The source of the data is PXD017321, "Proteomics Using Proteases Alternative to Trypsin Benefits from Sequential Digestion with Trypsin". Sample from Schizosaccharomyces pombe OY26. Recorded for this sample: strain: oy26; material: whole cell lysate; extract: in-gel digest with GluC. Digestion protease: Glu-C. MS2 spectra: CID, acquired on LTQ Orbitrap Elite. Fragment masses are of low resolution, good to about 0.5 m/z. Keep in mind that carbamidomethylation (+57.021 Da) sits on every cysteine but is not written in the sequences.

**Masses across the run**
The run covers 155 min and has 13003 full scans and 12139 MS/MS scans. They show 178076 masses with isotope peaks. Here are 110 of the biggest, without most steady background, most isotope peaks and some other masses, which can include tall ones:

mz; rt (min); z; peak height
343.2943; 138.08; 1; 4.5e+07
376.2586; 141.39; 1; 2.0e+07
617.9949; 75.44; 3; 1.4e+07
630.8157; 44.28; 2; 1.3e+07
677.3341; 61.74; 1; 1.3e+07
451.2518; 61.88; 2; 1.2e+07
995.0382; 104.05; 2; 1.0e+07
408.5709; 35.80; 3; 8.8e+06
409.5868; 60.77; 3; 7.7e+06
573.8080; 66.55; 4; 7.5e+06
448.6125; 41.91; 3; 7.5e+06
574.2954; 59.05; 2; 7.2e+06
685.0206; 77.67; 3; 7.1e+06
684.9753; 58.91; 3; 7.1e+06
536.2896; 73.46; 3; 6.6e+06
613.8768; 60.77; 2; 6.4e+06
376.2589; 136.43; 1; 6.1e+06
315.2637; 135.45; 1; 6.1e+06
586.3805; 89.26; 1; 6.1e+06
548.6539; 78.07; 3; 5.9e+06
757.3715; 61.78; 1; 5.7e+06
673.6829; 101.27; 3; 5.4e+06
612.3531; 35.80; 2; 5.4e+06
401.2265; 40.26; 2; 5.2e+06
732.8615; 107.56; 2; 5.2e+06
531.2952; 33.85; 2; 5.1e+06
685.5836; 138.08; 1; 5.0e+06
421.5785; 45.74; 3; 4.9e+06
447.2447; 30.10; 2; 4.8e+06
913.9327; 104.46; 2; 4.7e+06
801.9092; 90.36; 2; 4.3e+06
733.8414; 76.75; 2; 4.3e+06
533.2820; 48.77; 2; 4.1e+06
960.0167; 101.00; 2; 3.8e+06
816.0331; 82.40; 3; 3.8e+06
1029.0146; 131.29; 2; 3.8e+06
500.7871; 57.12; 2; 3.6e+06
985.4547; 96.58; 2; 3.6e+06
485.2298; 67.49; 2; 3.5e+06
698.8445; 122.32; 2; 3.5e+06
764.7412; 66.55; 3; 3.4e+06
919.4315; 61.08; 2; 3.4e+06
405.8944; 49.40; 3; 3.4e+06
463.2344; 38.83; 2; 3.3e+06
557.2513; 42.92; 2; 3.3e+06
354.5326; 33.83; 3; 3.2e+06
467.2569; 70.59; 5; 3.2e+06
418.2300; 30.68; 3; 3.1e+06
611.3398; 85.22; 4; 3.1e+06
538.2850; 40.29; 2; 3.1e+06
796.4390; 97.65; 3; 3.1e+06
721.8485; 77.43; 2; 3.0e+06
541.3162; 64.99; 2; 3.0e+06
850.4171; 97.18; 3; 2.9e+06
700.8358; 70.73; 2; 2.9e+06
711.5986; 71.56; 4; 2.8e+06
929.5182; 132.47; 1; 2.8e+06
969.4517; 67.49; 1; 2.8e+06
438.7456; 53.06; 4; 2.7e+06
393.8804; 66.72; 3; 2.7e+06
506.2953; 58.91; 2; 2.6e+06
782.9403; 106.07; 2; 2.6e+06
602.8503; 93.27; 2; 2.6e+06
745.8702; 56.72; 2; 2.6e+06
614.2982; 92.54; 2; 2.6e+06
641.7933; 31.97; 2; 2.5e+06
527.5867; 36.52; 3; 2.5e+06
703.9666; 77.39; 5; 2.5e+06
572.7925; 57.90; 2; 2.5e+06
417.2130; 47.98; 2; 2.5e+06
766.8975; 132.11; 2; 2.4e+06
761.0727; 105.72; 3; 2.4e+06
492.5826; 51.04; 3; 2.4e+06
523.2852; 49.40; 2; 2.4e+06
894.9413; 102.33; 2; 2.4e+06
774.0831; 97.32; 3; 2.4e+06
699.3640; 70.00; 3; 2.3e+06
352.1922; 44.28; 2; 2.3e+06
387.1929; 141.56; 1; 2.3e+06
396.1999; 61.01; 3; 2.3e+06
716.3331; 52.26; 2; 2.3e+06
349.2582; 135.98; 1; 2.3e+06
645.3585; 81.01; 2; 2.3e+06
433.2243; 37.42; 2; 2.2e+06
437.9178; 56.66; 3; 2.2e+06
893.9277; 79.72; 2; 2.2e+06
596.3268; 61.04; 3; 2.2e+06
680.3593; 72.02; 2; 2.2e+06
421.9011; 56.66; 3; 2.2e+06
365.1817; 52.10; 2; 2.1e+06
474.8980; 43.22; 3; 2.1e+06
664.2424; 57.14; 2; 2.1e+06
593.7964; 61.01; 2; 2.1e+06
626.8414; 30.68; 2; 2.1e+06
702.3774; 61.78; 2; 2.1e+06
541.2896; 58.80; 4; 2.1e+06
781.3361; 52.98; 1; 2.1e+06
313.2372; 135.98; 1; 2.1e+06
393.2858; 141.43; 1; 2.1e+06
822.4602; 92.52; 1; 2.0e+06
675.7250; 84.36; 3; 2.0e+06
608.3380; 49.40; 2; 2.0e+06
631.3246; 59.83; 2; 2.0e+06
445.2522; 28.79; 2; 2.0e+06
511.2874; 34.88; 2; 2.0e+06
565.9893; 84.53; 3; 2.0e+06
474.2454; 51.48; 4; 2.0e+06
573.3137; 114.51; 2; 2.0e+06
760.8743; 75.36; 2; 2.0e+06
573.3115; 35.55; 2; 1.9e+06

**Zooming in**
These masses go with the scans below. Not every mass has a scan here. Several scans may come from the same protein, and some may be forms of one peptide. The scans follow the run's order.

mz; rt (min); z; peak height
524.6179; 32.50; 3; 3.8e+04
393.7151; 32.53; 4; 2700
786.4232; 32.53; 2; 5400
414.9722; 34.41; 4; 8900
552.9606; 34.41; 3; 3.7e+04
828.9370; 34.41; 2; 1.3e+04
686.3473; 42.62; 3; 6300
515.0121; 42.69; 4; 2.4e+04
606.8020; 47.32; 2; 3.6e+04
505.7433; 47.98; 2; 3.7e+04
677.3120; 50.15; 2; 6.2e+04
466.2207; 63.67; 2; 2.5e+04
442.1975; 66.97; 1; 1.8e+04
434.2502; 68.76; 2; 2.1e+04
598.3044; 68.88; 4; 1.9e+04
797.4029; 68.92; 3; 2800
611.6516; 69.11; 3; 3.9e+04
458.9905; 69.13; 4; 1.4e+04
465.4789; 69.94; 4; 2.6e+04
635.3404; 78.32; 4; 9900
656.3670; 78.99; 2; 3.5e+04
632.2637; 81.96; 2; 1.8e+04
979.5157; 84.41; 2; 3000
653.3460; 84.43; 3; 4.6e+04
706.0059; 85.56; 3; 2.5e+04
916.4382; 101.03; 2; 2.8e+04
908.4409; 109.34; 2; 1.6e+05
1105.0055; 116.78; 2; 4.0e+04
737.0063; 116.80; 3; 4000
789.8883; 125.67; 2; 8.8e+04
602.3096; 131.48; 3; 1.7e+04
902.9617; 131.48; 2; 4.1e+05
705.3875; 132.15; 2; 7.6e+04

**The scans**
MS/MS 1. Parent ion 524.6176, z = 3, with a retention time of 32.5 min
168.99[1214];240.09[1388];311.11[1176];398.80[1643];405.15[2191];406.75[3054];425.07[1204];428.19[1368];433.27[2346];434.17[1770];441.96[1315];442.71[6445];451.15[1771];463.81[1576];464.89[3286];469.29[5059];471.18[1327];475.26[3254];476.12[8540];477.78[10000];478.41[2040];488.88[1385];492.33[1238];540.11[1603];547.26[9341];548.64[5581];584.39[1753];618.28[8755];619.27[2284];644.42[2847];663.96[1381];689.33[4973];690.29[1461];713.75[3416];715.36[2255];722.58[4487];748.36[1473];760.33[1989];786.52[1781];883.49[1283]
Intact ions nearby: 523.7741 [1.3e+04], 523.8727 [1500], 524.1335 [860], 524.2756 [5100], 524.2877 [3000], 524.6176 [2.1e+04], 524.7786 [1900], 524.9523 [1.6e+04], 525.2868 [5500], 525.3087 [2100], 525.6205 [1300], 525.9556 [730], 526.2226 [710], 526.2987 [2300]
Sequence: KTGKASAPAAAAAAKEE (confidence 99%)
Protein: Non-histone chromosomal protein 6 (nhp6, P87057)
Peak assignments:
405.15  y3
406.75  b9²⁺
433.27  b10-H2O²⁺
442.71  b10²⁺
464.89  y10²⁺
476.12  y4
477.78  b11²⁺
547.26  y5
548.64  b13²⁺
584.39  b14²⁺
618.28  y6
619.27  y6 iso1
644.42  b7
689.33  y7
690.29  y7 iso1
722.58  y16²⁺
760.33  y8
883.49  b10

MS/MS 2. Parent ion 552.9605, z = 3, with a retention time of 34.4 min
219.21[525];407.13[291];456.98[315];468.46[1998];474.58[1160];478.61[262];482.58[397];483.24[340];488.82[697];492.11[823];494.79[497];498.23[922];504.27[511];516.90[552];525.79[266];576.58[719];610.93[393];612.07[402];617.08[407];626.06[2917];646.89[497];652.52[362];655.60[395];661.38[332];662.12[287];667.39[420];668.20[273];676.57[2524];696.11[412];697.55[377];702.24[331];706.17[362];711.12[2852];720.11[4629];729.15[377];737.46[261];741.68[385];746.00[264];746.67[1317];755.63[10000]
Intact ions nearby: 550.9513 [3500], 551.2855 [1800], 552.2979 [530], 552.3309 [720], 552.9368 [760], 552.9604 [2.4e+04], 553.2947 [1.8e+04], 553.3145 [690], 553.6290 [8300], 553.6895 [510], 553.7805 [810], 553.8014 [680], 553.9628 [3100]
Sequence: ISHRSKQGSGIVTSAE (confidence 90%)
Protein: Putative phosphoserine aminotransferase (SPAC1F12.07, Q10349)
Peak assignments:
219.21  y2
407.13  y4
626.06  b12²⁺
676.57  b13²⁺ or y7
711.12  b14-H2O²⁺
720.11  b14²⁺
746.67  b15-H2O²⁺
755.63  b15²⁺

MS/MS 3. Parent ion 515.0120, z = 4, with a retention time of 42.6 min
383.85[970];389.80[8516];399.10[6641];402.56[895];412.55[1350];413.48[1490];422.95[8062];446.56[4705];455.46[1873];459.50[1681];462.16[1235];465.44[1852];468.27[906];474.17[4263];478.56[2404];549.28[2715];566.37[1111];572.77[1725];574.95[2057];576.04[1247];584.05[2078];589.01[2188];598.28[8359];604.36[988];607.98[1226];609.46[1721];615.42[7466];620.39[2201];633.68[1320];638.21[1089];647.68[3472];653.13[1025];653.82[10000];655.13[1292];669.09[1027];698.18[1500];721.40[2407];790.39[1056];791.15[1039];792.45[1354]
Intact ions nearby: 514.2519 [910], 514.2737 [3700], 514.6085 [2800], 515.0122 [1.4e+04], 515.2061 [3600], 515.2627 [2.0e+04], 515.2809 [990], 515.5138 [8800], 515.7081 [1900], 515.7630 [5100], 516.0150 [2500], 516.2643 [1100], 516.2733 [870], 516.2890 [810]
Sequence: VDKTTVRCPHAATAAKMAE (confidence 99%)
Protein: Chorismate synthase (SPCC1223.14, O74413)
Peak assignments:
399.10  b10³⁺
422.95  b11³⁺
446.56  b12³⁺
549.28  y5
598.28  b10²⁺
615.42  y17³⁺
620.39  y6
669.09  b12²⁺
721.40  y7
790.39  b15²⁺
792.45  y8

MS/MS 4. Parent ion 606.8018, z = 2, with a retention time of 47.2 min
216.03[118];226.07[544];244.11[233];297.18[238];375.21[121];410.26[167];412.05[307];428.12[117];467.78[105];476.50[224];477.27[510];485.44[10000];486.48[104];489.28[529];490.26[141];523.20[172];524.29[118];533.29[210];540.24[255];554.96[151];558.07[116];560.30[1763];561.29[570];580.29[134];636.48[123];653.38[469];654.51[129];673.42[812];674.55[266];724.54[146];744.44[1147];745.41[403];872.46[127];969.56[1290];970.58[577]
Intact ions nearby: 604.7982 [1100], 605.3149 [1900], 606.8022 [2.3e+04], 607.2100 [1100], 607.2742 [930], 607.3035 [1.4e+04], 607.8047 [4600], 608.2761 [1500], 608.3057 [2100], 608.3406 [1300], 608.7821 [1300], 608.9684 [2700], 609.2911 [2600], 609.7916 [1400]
Sequence: NEPQAIANARE (confidence 99%)
Protein: Ubiquitin-conjugating enzyme E2 13 (ubc13, O13685)
Peak assignments:
226.07  b2-H2O
244.11  b2
375.21  y3
485.44  y9²⁺
489.28  y4
490.26  y4 iso1
533.29  b10²⁺
540.24  b5
560.30  y5
561.29  y5 iso1
653.38  b6
654.51  b6 iso1
673.42  y6
674.55  y6 iso1
744.44  y7
745.41  y7 iso1
969.56  y9
970.58  y9 iso1

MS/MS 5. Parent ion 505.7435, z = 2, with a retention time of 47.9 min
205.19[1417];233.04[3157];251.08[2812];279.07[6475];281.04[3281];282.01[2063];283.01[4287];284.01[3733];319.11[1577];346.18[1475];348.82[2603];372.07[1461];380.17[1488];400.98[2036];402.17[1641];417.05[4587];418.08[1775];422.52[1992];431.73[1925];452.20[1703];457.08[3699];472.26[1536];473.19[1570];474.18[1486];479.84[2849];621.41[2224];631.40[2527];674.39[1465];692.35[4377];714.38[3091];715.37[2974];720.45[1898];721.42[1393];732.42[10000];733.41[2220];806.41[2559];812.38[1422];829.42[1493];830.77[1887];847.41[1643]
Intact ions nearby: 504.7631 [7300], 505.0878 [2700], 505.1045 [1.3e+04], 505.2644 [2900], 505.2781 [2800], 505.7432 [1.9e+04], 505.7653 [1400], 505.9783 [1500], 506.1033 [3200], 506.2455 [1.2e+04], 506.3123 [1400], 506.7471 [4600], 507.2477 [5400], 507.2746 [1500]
Sequence: YDTKLANGE (confidence 99%)
Protein: Non-histone chromosomal protein 6 (nhp6, P87057)
Peak assignments:
205.19  y2
251.08  a2
279.07  b2
319.11  y3
380.17  b3
621.41  b5
631.40  y6
674.39  b6-H2O
692.35  b6
732.42  y7
733.41  y7 iso1
806.41  b7
829.42  y8-H2O
847.41  y8

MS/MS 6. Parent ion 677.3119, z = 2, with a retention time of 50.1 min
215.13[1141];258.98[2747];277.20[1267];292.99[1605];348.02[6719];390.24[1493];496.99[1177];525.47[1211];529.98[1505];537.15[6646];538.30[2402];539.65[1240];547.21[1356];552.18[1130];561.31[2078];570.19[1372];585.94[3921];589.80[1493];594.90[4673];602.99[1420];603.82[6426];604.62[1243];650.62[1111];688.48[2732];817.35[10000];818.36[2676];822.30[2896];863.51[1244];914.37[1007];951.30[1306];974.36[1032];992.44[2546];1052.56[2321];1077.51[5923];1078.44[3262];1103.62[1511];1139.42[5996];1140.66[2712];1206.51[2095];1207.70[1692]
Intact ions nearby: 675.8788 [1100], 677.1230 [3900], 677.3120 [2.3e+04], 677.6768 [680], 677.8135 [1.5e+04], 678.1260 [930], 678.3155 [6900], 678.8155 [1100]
Sequence: LTSTEREPYEE (confidence 99%)
Protein: Non-histone chromosomal protein 6 (nhp6, P87057)
Peak assignments:
215.13  b2
258.98  y2-H2O
277.20  y2
537.15  y4
538.30  y4 iso1
561.31  y9-H2O²⁺
570.19  y9²⁺
603.82  b10²⁺
817.35  b7
818.36  b7 iso1
822.30  y6
914.37  b8
951.30  y7
1077.51  b9
1078.44  b9 iso1
1139.42  y9
1206.51  b10
1207.70  b10 iso1

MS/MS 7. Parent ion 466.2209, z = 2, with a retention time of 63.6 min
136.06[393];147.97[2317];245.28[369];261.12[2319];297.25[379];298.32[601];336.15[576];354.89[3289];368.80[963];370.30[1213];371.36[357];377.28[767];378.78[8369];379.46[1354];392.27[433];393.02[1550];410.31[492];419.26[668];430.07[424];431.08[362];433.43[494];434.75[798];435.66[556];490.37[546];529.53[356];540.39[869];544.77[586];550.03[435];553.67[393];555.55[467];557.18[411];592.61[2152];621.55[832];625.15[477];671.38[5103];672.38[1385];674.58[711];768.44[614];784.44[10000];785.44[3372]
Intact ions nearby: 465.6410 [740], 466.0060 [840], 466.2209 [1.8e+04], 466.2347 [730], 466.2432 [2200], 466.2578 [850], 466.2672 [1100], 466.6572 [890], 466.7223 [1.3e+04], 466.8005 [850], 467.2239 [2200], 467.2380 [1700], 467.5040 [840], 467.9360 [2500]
Sequence: YGRYMLE (confidence 99%)
Protein: Glutamate--cysteine ligase (gcs1, Q09768)
Peak assignments:
147.97  y1
261.12  y2
377.28  b3
392.27  y3
393.02  b6²⁺
540.39  b4
671.38  b5
672.38  b5 iso1
768.44  y6
784.44  b6
785.44  b6 iso1

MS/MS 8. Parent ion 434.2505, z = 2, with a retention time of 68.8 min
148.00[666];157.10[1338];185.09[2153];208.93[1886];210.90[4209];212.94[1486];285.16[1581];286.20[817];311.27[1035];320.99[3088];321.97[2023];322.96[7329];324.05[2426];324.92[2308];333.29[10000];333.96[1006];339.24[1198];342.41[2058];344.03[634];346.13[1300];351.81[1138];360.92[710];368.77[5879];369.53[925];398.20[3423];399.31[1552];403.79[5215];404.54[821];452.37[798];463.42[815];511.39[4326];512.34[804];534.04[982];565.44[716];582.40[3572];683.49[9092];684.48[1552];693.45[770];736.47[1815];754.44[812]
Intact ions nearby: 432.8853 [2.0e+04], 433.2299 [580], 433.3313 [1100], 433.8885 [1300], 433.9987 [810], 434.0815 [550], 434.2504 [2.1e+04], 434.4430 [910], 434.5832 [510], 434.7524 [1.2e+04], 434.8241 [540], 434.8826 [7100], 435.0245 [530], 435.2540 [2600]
Sequence: LATALLHE (confidence 99%)
Protein: UBX domain-containing protein 3 (ubx3, Q9UT81)
Peak assignments:
148.00  y1
157.10  a2
185.09  b2
285.16  y2
339.24  b4-H2O
342.41  y6²⁺
360.92  b7²⁺
398.20  y3
452.37  b5-H2O
511.39  y4
512.34  y4 iso1
565.44  b6-H2O
582.40  y5
683.49  y6
684.48  y6 iso1
736.47  y7-H2O
754.44  y7

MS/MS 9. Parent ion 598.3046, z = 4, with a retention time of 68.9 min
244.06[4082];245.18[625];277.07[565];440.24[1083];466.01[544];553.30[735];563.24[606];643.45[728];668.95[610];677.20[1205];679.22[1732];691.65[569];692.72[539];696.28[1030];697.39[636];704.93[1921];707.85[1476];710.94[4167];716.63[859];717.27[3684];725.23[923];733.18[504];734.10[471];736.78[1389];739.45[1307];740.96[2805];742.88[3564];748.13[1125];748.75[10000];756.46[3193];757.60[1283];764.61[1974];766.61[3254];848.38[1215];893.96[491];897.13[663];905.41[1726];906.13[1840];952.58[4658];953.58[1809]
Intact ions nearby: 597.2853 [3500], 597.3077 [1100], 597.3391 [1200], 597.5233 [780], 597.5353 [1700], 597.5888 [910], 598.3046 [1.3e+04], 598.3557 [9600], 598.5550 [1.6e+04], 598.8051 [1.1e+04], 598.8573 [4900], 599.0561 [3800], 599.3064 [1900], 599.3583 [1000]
Sequence: VAKNPADYVERIGGNSNKDTIE (confidence 99%)
Protein: Glutamate--cysteine ligase (gcs1, Q09768)
Peak assignments:
553.30  a6
563.24  b6-H2O
643.45  y12-H2O²⁺
677.20  b19³⁺
679.22  b12²⁺ or b7-NH3
696.28  b7
707.85  b13²⁺ or y13-H2O²⁺
710.94  b20³⁺
717.27  y13²⁺
740.96  y20³⁺
748.75  b21³⁺
764.61  y21³⁺
766.61  y14²⁺
848.38  y15²⁺
905.41  y16²⁺

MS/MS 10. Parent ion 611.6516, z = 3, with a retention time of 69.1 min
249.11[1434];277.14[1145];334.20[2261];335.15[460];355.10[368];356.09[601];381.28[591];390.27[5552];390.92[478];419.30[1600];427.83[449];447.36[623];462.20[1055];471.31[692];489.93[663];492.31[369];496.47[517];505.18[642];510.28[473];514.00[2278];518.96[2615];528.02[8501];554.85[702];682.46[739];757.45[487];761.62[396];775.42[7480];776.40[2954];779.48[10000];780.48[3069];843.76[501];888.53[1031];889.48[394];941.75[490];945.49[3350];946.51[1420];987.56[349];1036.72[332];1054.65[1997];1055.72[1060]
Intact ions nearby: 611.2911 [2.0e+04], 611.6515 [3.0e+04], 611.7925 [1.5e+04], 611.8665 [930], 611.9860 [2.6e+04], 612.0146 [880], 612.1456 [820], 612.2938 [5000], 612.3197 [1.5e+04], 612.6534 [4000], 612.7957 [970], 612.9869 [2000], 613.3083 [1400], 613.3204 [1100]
Sequence: AKLAHAMMSIPATKSFE (confidence 90%)
Protein: Chorismate synthase (SPCC1223.14, O74413)
Peak assignments:
277.14  y2-H2O
390.27  y7²⁺
427.83  b8²⁺
462.20  b9-H2O²⁺
471.31  b9²⁺
492.31  y4-H2O
510.28  y4
514.00  b15³⁺
518.96  b10-H2O²⁺
528.02  b10²⁺
682.46  y6
779.48  y7
780.48  y7 iso1
843.76  b16²⁺
1054.65  b10
1055.72  b10 iso1

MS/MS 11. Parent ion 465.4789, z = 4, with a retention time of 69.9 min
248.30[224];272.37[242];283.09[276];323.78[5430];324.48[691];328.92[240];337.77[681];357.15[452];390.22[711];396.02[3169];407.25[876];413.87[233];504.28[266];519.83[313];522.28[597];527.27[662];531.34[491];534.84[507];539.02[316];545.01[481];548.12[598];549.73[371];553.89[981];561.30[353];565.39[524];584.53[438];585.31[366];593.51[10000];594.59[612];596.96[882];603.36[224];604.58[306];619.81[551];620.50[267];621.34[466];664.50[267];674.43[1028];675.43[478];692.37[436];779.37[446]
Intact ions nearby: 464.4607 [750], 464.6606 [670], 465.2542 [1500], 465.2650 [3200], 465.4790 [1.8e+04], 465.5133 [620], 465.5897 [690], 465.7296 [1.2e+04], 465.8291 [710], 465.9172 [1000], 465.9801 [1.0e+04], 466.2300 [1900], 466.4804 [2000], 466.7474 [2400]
Sequence: AERLGFPCHVAVDMKE (confidence 99%)
Protein: Putative phosphoserine aminotransferase (SPAC1F12.07, Q10349)
Peak assignments:
357.15  b3
396.02  y10³⁺
407.25  y3
504.28  y4-H2O
522.28  y4
527.27  b5
534.84  b9²⁺
553.89  y14³⁺
593.51  y10²⁺
596.96  y15³⁺
603.36  y5-H2O
619.81  b11²⁺
621.34  y5
674.43  b6
692.37  y6

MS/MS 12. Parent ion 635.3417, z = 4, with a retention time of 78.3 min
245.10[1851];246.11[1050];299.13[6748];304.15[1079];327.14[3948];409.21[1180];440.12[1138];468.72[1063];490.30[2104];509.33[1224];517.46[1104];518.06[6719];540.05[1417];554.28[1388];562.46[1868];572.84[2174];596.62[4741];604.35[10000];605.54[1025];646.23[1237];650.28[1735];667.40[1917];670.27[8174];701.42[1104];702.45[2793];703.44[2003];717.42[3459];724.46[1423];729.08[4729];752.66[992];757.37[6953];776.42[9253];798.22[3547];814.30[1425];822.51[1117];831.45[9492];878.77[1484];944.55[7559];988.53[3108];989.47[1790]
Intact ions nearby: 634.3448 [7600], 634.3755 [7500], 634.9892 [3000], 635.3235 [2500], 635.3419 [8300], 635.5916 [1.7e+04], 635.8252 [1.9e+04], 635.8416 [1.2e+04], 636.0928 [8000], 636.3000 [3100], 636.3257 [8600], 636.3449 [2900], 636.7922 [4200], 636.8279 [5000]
Sequence: YYAKRMGLPTKQLVIATNENDI (confidence 50%) / KSGLSVEDGDPDPKKQLVRDILE (confidence 10%)
Another sequence also explains some of the peaks.
Peak assignments, assuming the first:
299.13  a2
327.14  b2
490.30  y4
509.33  b4-NH3
518.06  b13³⁺
604.35  y5
605.54  y5 iso1
776.42  y7
988.53  y9
989.47  y9 iso1

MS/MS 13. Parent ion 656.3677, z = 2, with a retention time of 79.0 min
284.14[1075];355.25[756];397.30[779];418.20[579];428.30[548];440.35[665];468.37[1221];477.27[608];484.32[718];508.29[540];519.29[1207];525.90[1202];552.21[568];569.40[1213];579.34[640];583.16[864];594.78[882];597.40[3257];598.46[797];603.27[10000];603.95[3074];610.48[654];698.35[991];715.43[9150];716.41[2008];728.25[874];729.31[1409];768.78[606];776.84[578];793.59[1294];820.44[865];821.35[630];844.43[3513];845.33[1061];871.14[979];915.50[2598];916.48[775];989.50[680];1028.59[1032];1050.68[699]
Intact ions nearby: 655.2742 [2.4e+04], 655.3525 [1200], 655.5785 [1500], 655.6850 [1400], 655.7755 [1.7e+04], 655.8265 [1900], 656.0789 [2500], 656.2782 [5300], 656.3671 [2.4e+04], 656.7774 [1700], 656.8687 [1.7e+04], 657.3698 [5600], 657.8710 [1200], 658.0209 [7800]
Sequence: GLILAEPVTRNE (confidence 99%)
Protein: ER protein translocation subcomplex subunit sec67 (sec67, O14085)
Peak assignments:
284.14  b3
397.30  b4
418.20  y3
440.35  a5
468.37  b5
519.29  y4
525.90  b10²⁺
569.40  a6
579.34  b6-H2O
583.16  b11²⁺
597.40  b6
598.46  b6 iso1
698.35  y6-NH3
715.43  y6
716.41  y6 iso1
793.59  b8
844.43  y7
845.33  y7 iso1
915.50  y8
916.48  y8 iso1
1028.59  y9
1050.68  b10

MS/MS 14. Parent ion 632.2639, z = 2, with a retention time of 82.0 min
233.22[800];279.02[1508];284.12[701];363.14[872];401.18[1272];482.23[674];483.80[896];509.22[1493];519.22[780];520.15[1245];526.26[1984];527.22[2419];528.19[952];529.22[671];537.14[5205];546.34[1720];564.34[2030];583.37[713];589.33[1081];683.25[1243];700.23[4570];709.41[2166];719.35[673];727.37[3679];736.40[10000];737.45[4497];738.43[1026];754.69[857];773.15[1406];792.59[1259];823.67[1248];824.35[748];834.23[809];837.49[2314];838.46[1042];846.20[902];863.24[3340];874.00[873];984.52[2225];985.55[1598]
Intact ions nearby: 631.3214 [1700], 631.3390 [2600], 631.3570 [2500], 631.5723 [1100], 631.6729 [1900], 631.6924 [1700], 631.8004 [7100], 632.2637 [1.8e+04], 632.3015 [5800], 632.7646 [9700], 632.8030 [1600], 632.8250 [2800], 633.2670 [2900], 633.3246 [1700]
Sequence: TSLVYYCDNE (confidence 90%)
Protein: Putative phosphoserine aminotransferase (SPAC1F12.07, Q10349)
Peak assignments:
284.12  b3-H2O
401.18  b4
519.22  y4-H2O
520.15  y4-NH3
537.14  y4
546.34  b5-H2O
564.34  b5
700.23  y5
709.41  b6-H2O
727.37  b6
863.24  y6

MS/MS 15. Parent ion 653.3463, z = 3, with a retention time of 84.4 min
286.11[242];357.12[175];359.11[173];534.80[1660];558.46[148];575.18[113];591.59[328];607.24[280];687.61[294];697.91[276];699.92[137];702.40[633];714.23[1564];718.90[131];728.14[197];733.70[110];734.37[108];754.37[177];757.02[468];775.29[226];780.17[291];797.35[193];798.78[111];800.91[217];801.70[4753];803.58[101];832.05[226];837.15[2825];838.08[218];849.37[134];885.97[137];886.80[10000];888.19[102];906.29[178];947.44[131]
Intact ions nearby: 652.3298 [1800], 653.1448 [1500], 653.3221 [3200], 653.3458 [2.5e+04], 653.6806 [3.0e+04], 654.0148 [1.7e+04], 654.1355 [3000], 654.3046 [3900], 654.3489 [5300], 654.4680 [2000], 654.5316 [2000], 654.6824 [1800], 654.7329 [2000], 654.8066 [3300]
Sequence: SVVAPQVDVSKWSGKELE (confidence 90%)
Protein: ER protein translocation subcomplex subunit sec67 (sec67, O14085)
Peak assignments:
286.11  b3
534.80  y14³⁺
591.59  y16³⁺
801.70  y14²⁺
837.15  y15²⁺
886.80  y16²⁺

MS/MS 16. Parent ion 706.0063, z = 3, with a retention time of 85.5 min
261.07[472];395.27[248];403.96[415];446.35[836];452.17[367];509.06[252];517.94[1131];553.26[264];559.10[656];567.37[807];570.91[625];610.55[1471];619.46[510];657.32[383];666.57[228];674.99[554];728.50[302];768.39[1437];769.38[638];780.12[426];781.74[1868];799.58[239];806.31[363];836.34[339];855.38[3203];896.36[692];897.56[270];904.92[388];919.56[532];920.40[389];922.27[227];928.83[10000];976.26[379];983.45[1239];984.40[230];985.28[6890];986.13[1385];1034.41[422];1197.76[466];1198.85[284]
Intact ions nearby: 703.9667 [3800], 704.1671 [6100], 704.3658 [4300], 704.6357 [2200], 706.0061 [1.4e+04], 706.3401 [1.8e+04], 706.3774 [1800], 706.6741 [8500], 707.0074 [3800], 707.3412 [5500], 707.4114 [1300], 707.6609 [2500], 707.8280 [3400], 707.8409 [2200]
Sequence: FCNRNNIDVSQGRFFLE (confidence 99%)
Protein: UBX domain-containing protein 3 (ubx3, Q9UT81)
Peak assignments:
261.07  y2
517.94  b8²⁺
567.37  b9²⁺
610.55  b10²⁺
674.99  b11²⁺
768.39  y6
769.38  y6 iso1
781.74  b13²⁺
806.31  b6
855.38  b14²⁺
904.92  y15²⁺
928.83  b15²⁺
983.45  y8
984.40  y8 iso1
985.28  y16²⁺ or b16²⁺
1034.41  b8

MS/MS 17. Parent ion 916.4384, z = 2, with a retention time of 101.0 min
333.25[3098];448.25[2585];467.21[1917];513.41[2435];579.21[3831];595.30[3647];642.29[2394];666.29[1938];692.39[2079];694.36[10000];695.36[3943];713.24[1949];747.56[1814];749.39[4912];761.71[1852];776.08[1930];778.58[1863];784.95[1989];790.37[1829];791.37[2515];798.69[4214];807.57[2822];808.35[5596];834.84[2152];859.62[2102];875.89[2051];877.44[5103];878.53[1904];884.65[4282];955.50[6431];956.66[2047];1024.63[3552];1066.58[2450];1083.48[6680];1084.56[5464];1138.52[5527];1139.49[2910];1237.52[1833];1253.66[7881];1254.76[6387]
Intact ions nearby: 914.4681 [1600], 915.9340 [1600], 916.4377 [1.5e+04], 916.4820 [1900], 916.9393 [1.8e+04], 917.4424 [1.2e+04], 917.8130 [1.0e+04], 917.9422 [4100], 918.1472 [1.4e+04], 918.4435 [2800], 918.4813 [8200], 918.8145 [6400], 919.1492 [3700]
Sequence: FGKDFVNFQGLGM[+15.9949]GVAE (confidence 99%)
Protein: Putative phosphoserine aminotransferase (SPAC1F12.07, Q10349)
Peak assignments:
333.25  b3
448.25  b4
579.21  y6
595.30  b5
666.29  a6
692.39  y7
694.36  b6
695.36  b6 iso1
749.39  y8
790.37  b7-H2O
791.37  b7-NH3
807.57  b15²⁺
808.35  b7
877.44  y9
878.53  y9 iso1
955.50  b8
956.66  b8 iso1
1024.63  y10
1066.58  b9-NH3
1083.48  b9
1084.56  b9 iso1
1138.52  y11
1139.49  y11 iso1
1237.52  y12
1253.66  b11
1254.76  b11 iso1

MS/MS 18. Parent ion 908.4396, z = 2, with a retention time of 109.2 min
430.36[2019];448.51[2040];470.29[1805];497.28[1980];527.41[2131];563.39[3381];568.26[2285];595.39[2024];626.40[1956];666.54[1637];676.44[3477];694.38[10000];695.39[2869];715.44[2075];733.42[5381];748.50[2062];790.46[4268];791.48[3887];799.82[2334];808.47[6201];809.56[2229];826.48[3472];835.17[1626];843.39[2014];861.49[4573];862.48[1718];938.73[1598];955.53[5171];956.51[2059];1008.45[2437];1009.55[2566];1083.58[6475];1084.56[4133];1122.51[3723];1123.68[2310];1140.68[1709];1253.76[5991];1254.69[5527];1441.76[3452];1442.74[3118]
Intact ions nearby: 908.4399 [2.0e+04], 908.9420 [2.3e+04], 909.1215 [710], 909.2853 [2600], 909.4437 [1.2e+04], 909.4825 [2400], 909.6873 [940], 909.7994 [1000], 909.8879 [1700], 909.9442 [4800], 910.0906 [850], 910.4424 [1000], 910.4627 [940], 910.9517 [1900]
Against scan 17, the neutral mass is about 16.00 Da lighter. Shared peaks include that scan's b5, b6, b7, b8, b9 and b11. Shifted by that mass: scan 17's y6 to 563.39, y7 to 676.44, y8 to 733.42, y9 to 861.49, y10 to 1008.45.
Sequence: FGKDFVNFQGLGMGVAE (confidence 99%)
Protein: Putative phosphoserine aminotransferase (SPAC1F12.07, Q10349)
Peak assignments:
430.36  b4-H2O
563.39  y6
595.39  b5
666.54  a6
676.44  y7
694.38  b6
695.39  b6 iso1
715.44  y8-H2O
733.42  y8
790.46  b7-H2O
808.47  b7
809.56  b7 iso1
835.17  y16²⁺ or b16²⁺
843.39  y9-H2O
861.49  y9
862.48  y9 iso1
955.53  b8
956.51  b8 iso1
1008.45  y10
1083.58  b9
1084.56  b9 iso1
1122.51  y11
1123.68  y11 iso1
1140.68  b10
1253.76  b11
1254.69  b11 iso1
1441.76  b13
1442.74  b13 iso1

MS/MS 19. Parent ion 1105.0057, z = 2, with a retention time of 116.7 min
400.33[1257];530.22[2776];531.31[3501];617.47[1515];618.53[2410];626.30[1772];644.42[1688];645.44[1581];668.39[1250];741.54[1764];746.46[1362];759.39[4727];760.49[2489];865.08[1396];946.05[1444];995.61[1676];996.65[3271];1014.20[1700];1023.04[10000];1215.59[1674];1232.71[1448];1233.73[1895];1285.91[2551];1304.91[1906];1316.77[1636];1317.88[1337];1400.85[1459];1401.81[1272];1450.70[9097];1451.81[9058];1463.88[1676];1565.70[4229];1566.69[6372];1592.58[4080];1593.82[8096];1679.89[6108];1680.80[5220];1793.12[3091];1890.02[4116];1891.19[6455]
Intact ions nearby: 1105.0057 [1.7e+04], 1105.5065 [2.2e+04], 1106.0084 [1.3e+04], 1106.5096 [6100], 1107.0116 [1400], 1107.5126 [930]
Sequence: TASSAILDPEDDTFESPITAE (confidence 90%)
Protein: Chorismate synthase (SPCC1223.14, O74413)
Peak assignments:
400.33  b5-H2O
530.22  y5
531.31  b6
617.47  y6
626.30  b7-H2O
644.42  b7
741.54  b8-H2O
746.46  y7
759.39  b8
760.49  b8 iso1
1215.59  b12
1316.77  b13
1317.88  b13 iso1
1450.70  y13
1451.81  y13 iso1
1463.88  b14
1565.70  y14
1679.89  b16
1680.80  b16 iso1
1890.02  b18

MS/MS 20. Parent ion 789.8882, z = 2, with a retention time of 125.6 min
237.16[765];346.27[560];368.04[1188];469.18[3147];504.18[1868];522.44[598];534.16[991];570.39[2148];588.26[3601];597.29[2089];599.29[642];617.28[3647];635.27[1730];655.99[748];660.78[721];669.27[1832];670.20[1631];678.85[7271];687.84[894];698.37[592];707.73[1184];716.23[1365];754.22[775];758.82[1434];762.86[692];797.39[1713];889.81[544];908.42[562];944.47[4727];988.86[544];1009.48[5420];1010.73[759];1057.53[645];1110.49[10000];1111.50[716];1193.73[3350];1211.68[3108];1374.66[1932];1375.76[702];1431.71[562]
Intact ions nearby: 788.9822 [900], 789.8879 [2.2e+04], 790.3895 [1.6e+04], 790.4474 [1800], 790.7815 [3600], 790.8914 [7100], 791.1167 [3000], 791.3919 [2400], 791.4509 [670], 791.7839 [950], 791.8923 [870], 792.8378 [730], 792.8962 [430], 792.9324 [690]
Sequence: [+42.0106]-SSFGTLFKVTTYGE (confidence 99%)
Protein: Chorismate synthase (SPCC1223.14, O74413)
Peak assignments:
346.27  b3-H2O
368.04  y3
469.18  y4
504.18  b5-H2O
570.39  y5
597.29  b11-H2O²⁺
599.29  y11-H2O²⁺
617.28  b6-H2O
635.27  b6
669.27  y6
687.84  b12²⁺
716.23  b13²⁺ or y13-H2O²⁺
797.39  y7
944.47  y8
1009.48  b9
1057.53  y9
1110.49  b10
1111.50  b10 iso1
1211.68  b11
1374.66  b12
1375.76  b12 iso1

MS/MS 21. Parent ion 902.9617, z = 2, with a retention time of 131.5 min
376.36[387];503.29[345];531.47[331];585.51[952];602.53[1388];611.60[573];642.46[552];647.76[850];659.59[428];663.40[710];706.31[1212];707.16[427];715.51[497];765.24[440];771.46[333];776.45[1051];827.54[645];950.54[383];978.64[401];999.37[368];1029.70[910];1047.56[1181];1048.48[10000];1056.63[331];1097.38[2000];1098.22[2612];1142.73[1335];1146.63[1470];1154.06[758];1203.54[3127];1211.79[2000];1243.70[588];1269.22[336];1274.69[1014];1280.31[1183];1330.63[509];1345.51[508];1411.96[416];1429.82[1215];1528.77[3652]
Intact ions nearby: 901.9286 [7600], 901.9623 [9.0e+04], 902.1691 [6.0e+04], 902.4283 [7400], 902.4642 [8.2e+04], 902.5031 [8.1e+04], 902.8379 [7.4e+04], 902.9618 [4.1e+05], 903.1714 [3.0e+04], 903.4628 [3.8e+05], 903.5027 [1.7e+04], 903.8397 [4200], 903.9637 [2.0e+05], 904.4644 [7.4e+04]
Sequence: VVNFAAGPAAMITSVVEE (confidence 99%)
Protein: Putative phosphoserine aminotransferase (SPAC1F12.07, Q10349)
Peak assignments:
376.36  y3
503.29  a5
531.47  b5
602.53  b6
642.46  b7-NH3
659.59  b7
663.40  y6
776.45  y7
827.54  b9
978.64  y9
1029.70  b11
1142.73  b12
1146.63  y11
1203.54  y12
1243.70  b13
1274.69  y13
1330.63  b14
1429.82  b15
1528.77  b16

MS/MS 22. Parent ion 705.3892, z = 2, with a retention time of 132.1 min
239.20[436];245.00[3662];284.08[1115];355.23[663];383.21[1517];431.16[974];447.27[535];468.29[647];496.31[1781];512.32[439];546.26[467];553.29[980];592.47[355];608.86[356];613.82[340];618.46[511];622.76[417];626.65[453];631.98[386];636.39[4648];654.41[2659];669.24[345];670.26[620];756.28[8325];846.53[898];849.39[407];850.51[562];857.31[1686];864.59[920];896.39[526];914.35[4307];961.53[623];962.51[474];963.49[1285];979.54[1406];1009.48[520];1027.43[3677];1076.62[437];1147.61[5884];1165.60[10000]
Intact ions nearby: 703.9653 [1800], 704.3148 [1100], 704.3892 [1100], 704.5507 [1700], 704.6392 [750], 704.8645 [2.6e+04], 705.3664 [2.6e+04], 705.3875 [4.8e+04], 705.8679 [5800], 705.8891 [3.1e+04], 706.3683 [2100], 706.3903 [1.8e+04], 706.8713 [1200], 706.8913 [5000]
Sequence: GLLVLGTPLDWPE (confidence 99%)
Protein: Glutamate--cysteine ligase (gcs1, Q09768)
Peak assignments:
245.00  y2
284.08  b3
355.23  a4
383.21  b4
431.16  y3
468.29  a5
496.31  b5
546.26  y4
553.29  b6
636.39  b7-H2O
654.41  b7
756.28  y6
846.53  b9-H2O
857.31  y7
864.59  b9
896.39  y8-H2O
914.35  y8
961.53  b10-H2O
979.54  b10
1009.48  y9-H2O
1027.43  y9
1147.61  b11-H2O
1165.60  b11

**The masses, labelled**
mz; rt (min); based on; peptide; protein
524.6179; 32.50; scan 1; KTGKASAPAAAAAAKEE; nhp6
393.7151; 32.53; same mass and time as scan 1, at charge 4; KTGKASAPAAAAAAKEE; nhp6
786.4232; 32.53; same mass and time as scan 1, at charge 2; KTGKASAPAAAAAAKEE; nhp6
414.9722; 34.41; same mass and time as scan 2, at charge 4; ISHRSKQGSGIVTSAE; SPAC1F12.07
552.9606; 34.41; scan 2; ISHRSKQGSGIVTSAE; SPAC1F12.07
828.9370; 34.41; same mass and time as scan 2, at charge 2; ISHRSKQGSGIVTSAE; SPAC1F12.07
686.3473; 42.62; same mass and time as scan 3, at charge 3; VDKTTVRCPHAATAAKMAE; SPCC1223.14
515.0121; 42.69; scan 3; VDKTTVRCPHAATAAKMAE; SPCC1223.14
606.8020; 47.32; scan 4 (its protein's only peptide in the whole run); NEPQAIANARE; ubc13 (rests on one peptide)
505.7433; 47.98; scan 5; YDTKLANGE; nhp6
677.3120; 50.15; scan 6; LTSTEREPYEE; nhp6
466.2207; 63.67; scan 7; YGRYMLE; gcs1
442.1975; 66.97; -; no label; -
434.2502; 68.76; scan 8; LATALLHE; ubx3
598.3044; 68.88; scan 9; VAKNPADYVERIGGNSNKDTIE; gcs1
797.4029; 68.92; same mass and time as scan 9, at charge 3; VAKNPADYVERIGGNSNKDTIE; gcs1
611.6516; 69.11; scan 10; AKLAHAMMSIPATKSFE; SPCC1223.14
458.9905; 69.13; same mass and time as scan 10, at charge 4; AKLAHAMMSIPATKSFE; SPCC1223.14
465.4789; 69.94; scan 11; AERLGFPCHVAVDMKE; SPAC1F12.07
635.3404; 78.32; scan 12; YYAKRMGLPTKQLVIATNENDI (only a guess); -
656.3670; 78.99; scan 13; GLILAEPVTRNE; sec67
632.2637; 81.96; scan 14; TSLVYYCDNE; SPAC1F12.07
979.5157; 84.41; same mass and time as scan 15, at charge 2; SVVAPQVDVSKWSGKELE; sec67
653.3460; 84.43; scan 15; SVVAPQVDVSKWSGKELE; sec67
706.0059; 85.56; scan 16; FCNRNNIDVSQGRFFLE; ubx3
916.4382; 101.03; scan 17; FGKDFVNFQGLGM[+15.9949]GVAE; SPAC1F12.07
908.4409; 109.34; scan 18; FGKDFVNFQGLGMGVAE; SPAC1F12.07
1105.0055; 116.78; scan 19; TASSAILDPEDDTFESPITAE; SPCC1223.14
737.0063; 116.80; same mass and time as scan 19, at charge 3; TASSAILDPEDDTFESPITAE; SPCC1223.14
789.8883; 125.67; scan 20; [+42.0106]-SSFGTLFKVTTYGE; SPCC1223.14
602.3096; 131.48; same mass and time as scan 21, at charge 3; VVNFAAGPAAMITSVVEE; SPAC1F12.07
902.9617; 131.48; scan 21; VVNFAAGPAAMITSVVEE; SPAC1F12.07
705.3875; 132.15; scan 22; GLLVLGTPLDWPE; gcs1

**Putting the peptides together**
- Scans 1, 5 and 6: 3 peptides of Non-histone chromosomal protein 6 (nhp6, P87057). These scans cover residues 57-67 and 83-108 of its 108 residues.
- Scans 2, 11, 14, 17, 18 and 21: 5 peptides of Putative phosphoserine aminotransferase (SPAC1F12.07, Q10349). These scans cover residues 7-57, 122-137 and 159-168 of its 389 residues.
- Scans 3, 10, 19 and 20: 4 peptides of Chorismate synthase (SPCC1223.14, O74413). These scans cover residues 2-15, 168-188, 201-219 and 256-272 of its 395 residues.
- Scans 7, 9 and 22: 3 peptides of Glutamate--cysteine ligase (gcs1, Q09768). These scans cover residues 2-14, 113-134 and 154-160 of its 669 residues.
- Scans 8 and 16: 2 peptides of UBX domain-containing protein 3 (ubx3, Q9UT81). These scans cover residues 10-26 and 34-41 of its 410 residues.
- Scans 13 and 15: 2 peptides of ER protein translocation subcomplex subunit sec67 (sec67, O14085). These scans cover residues 7-24 and 169-180 of its 192 residues.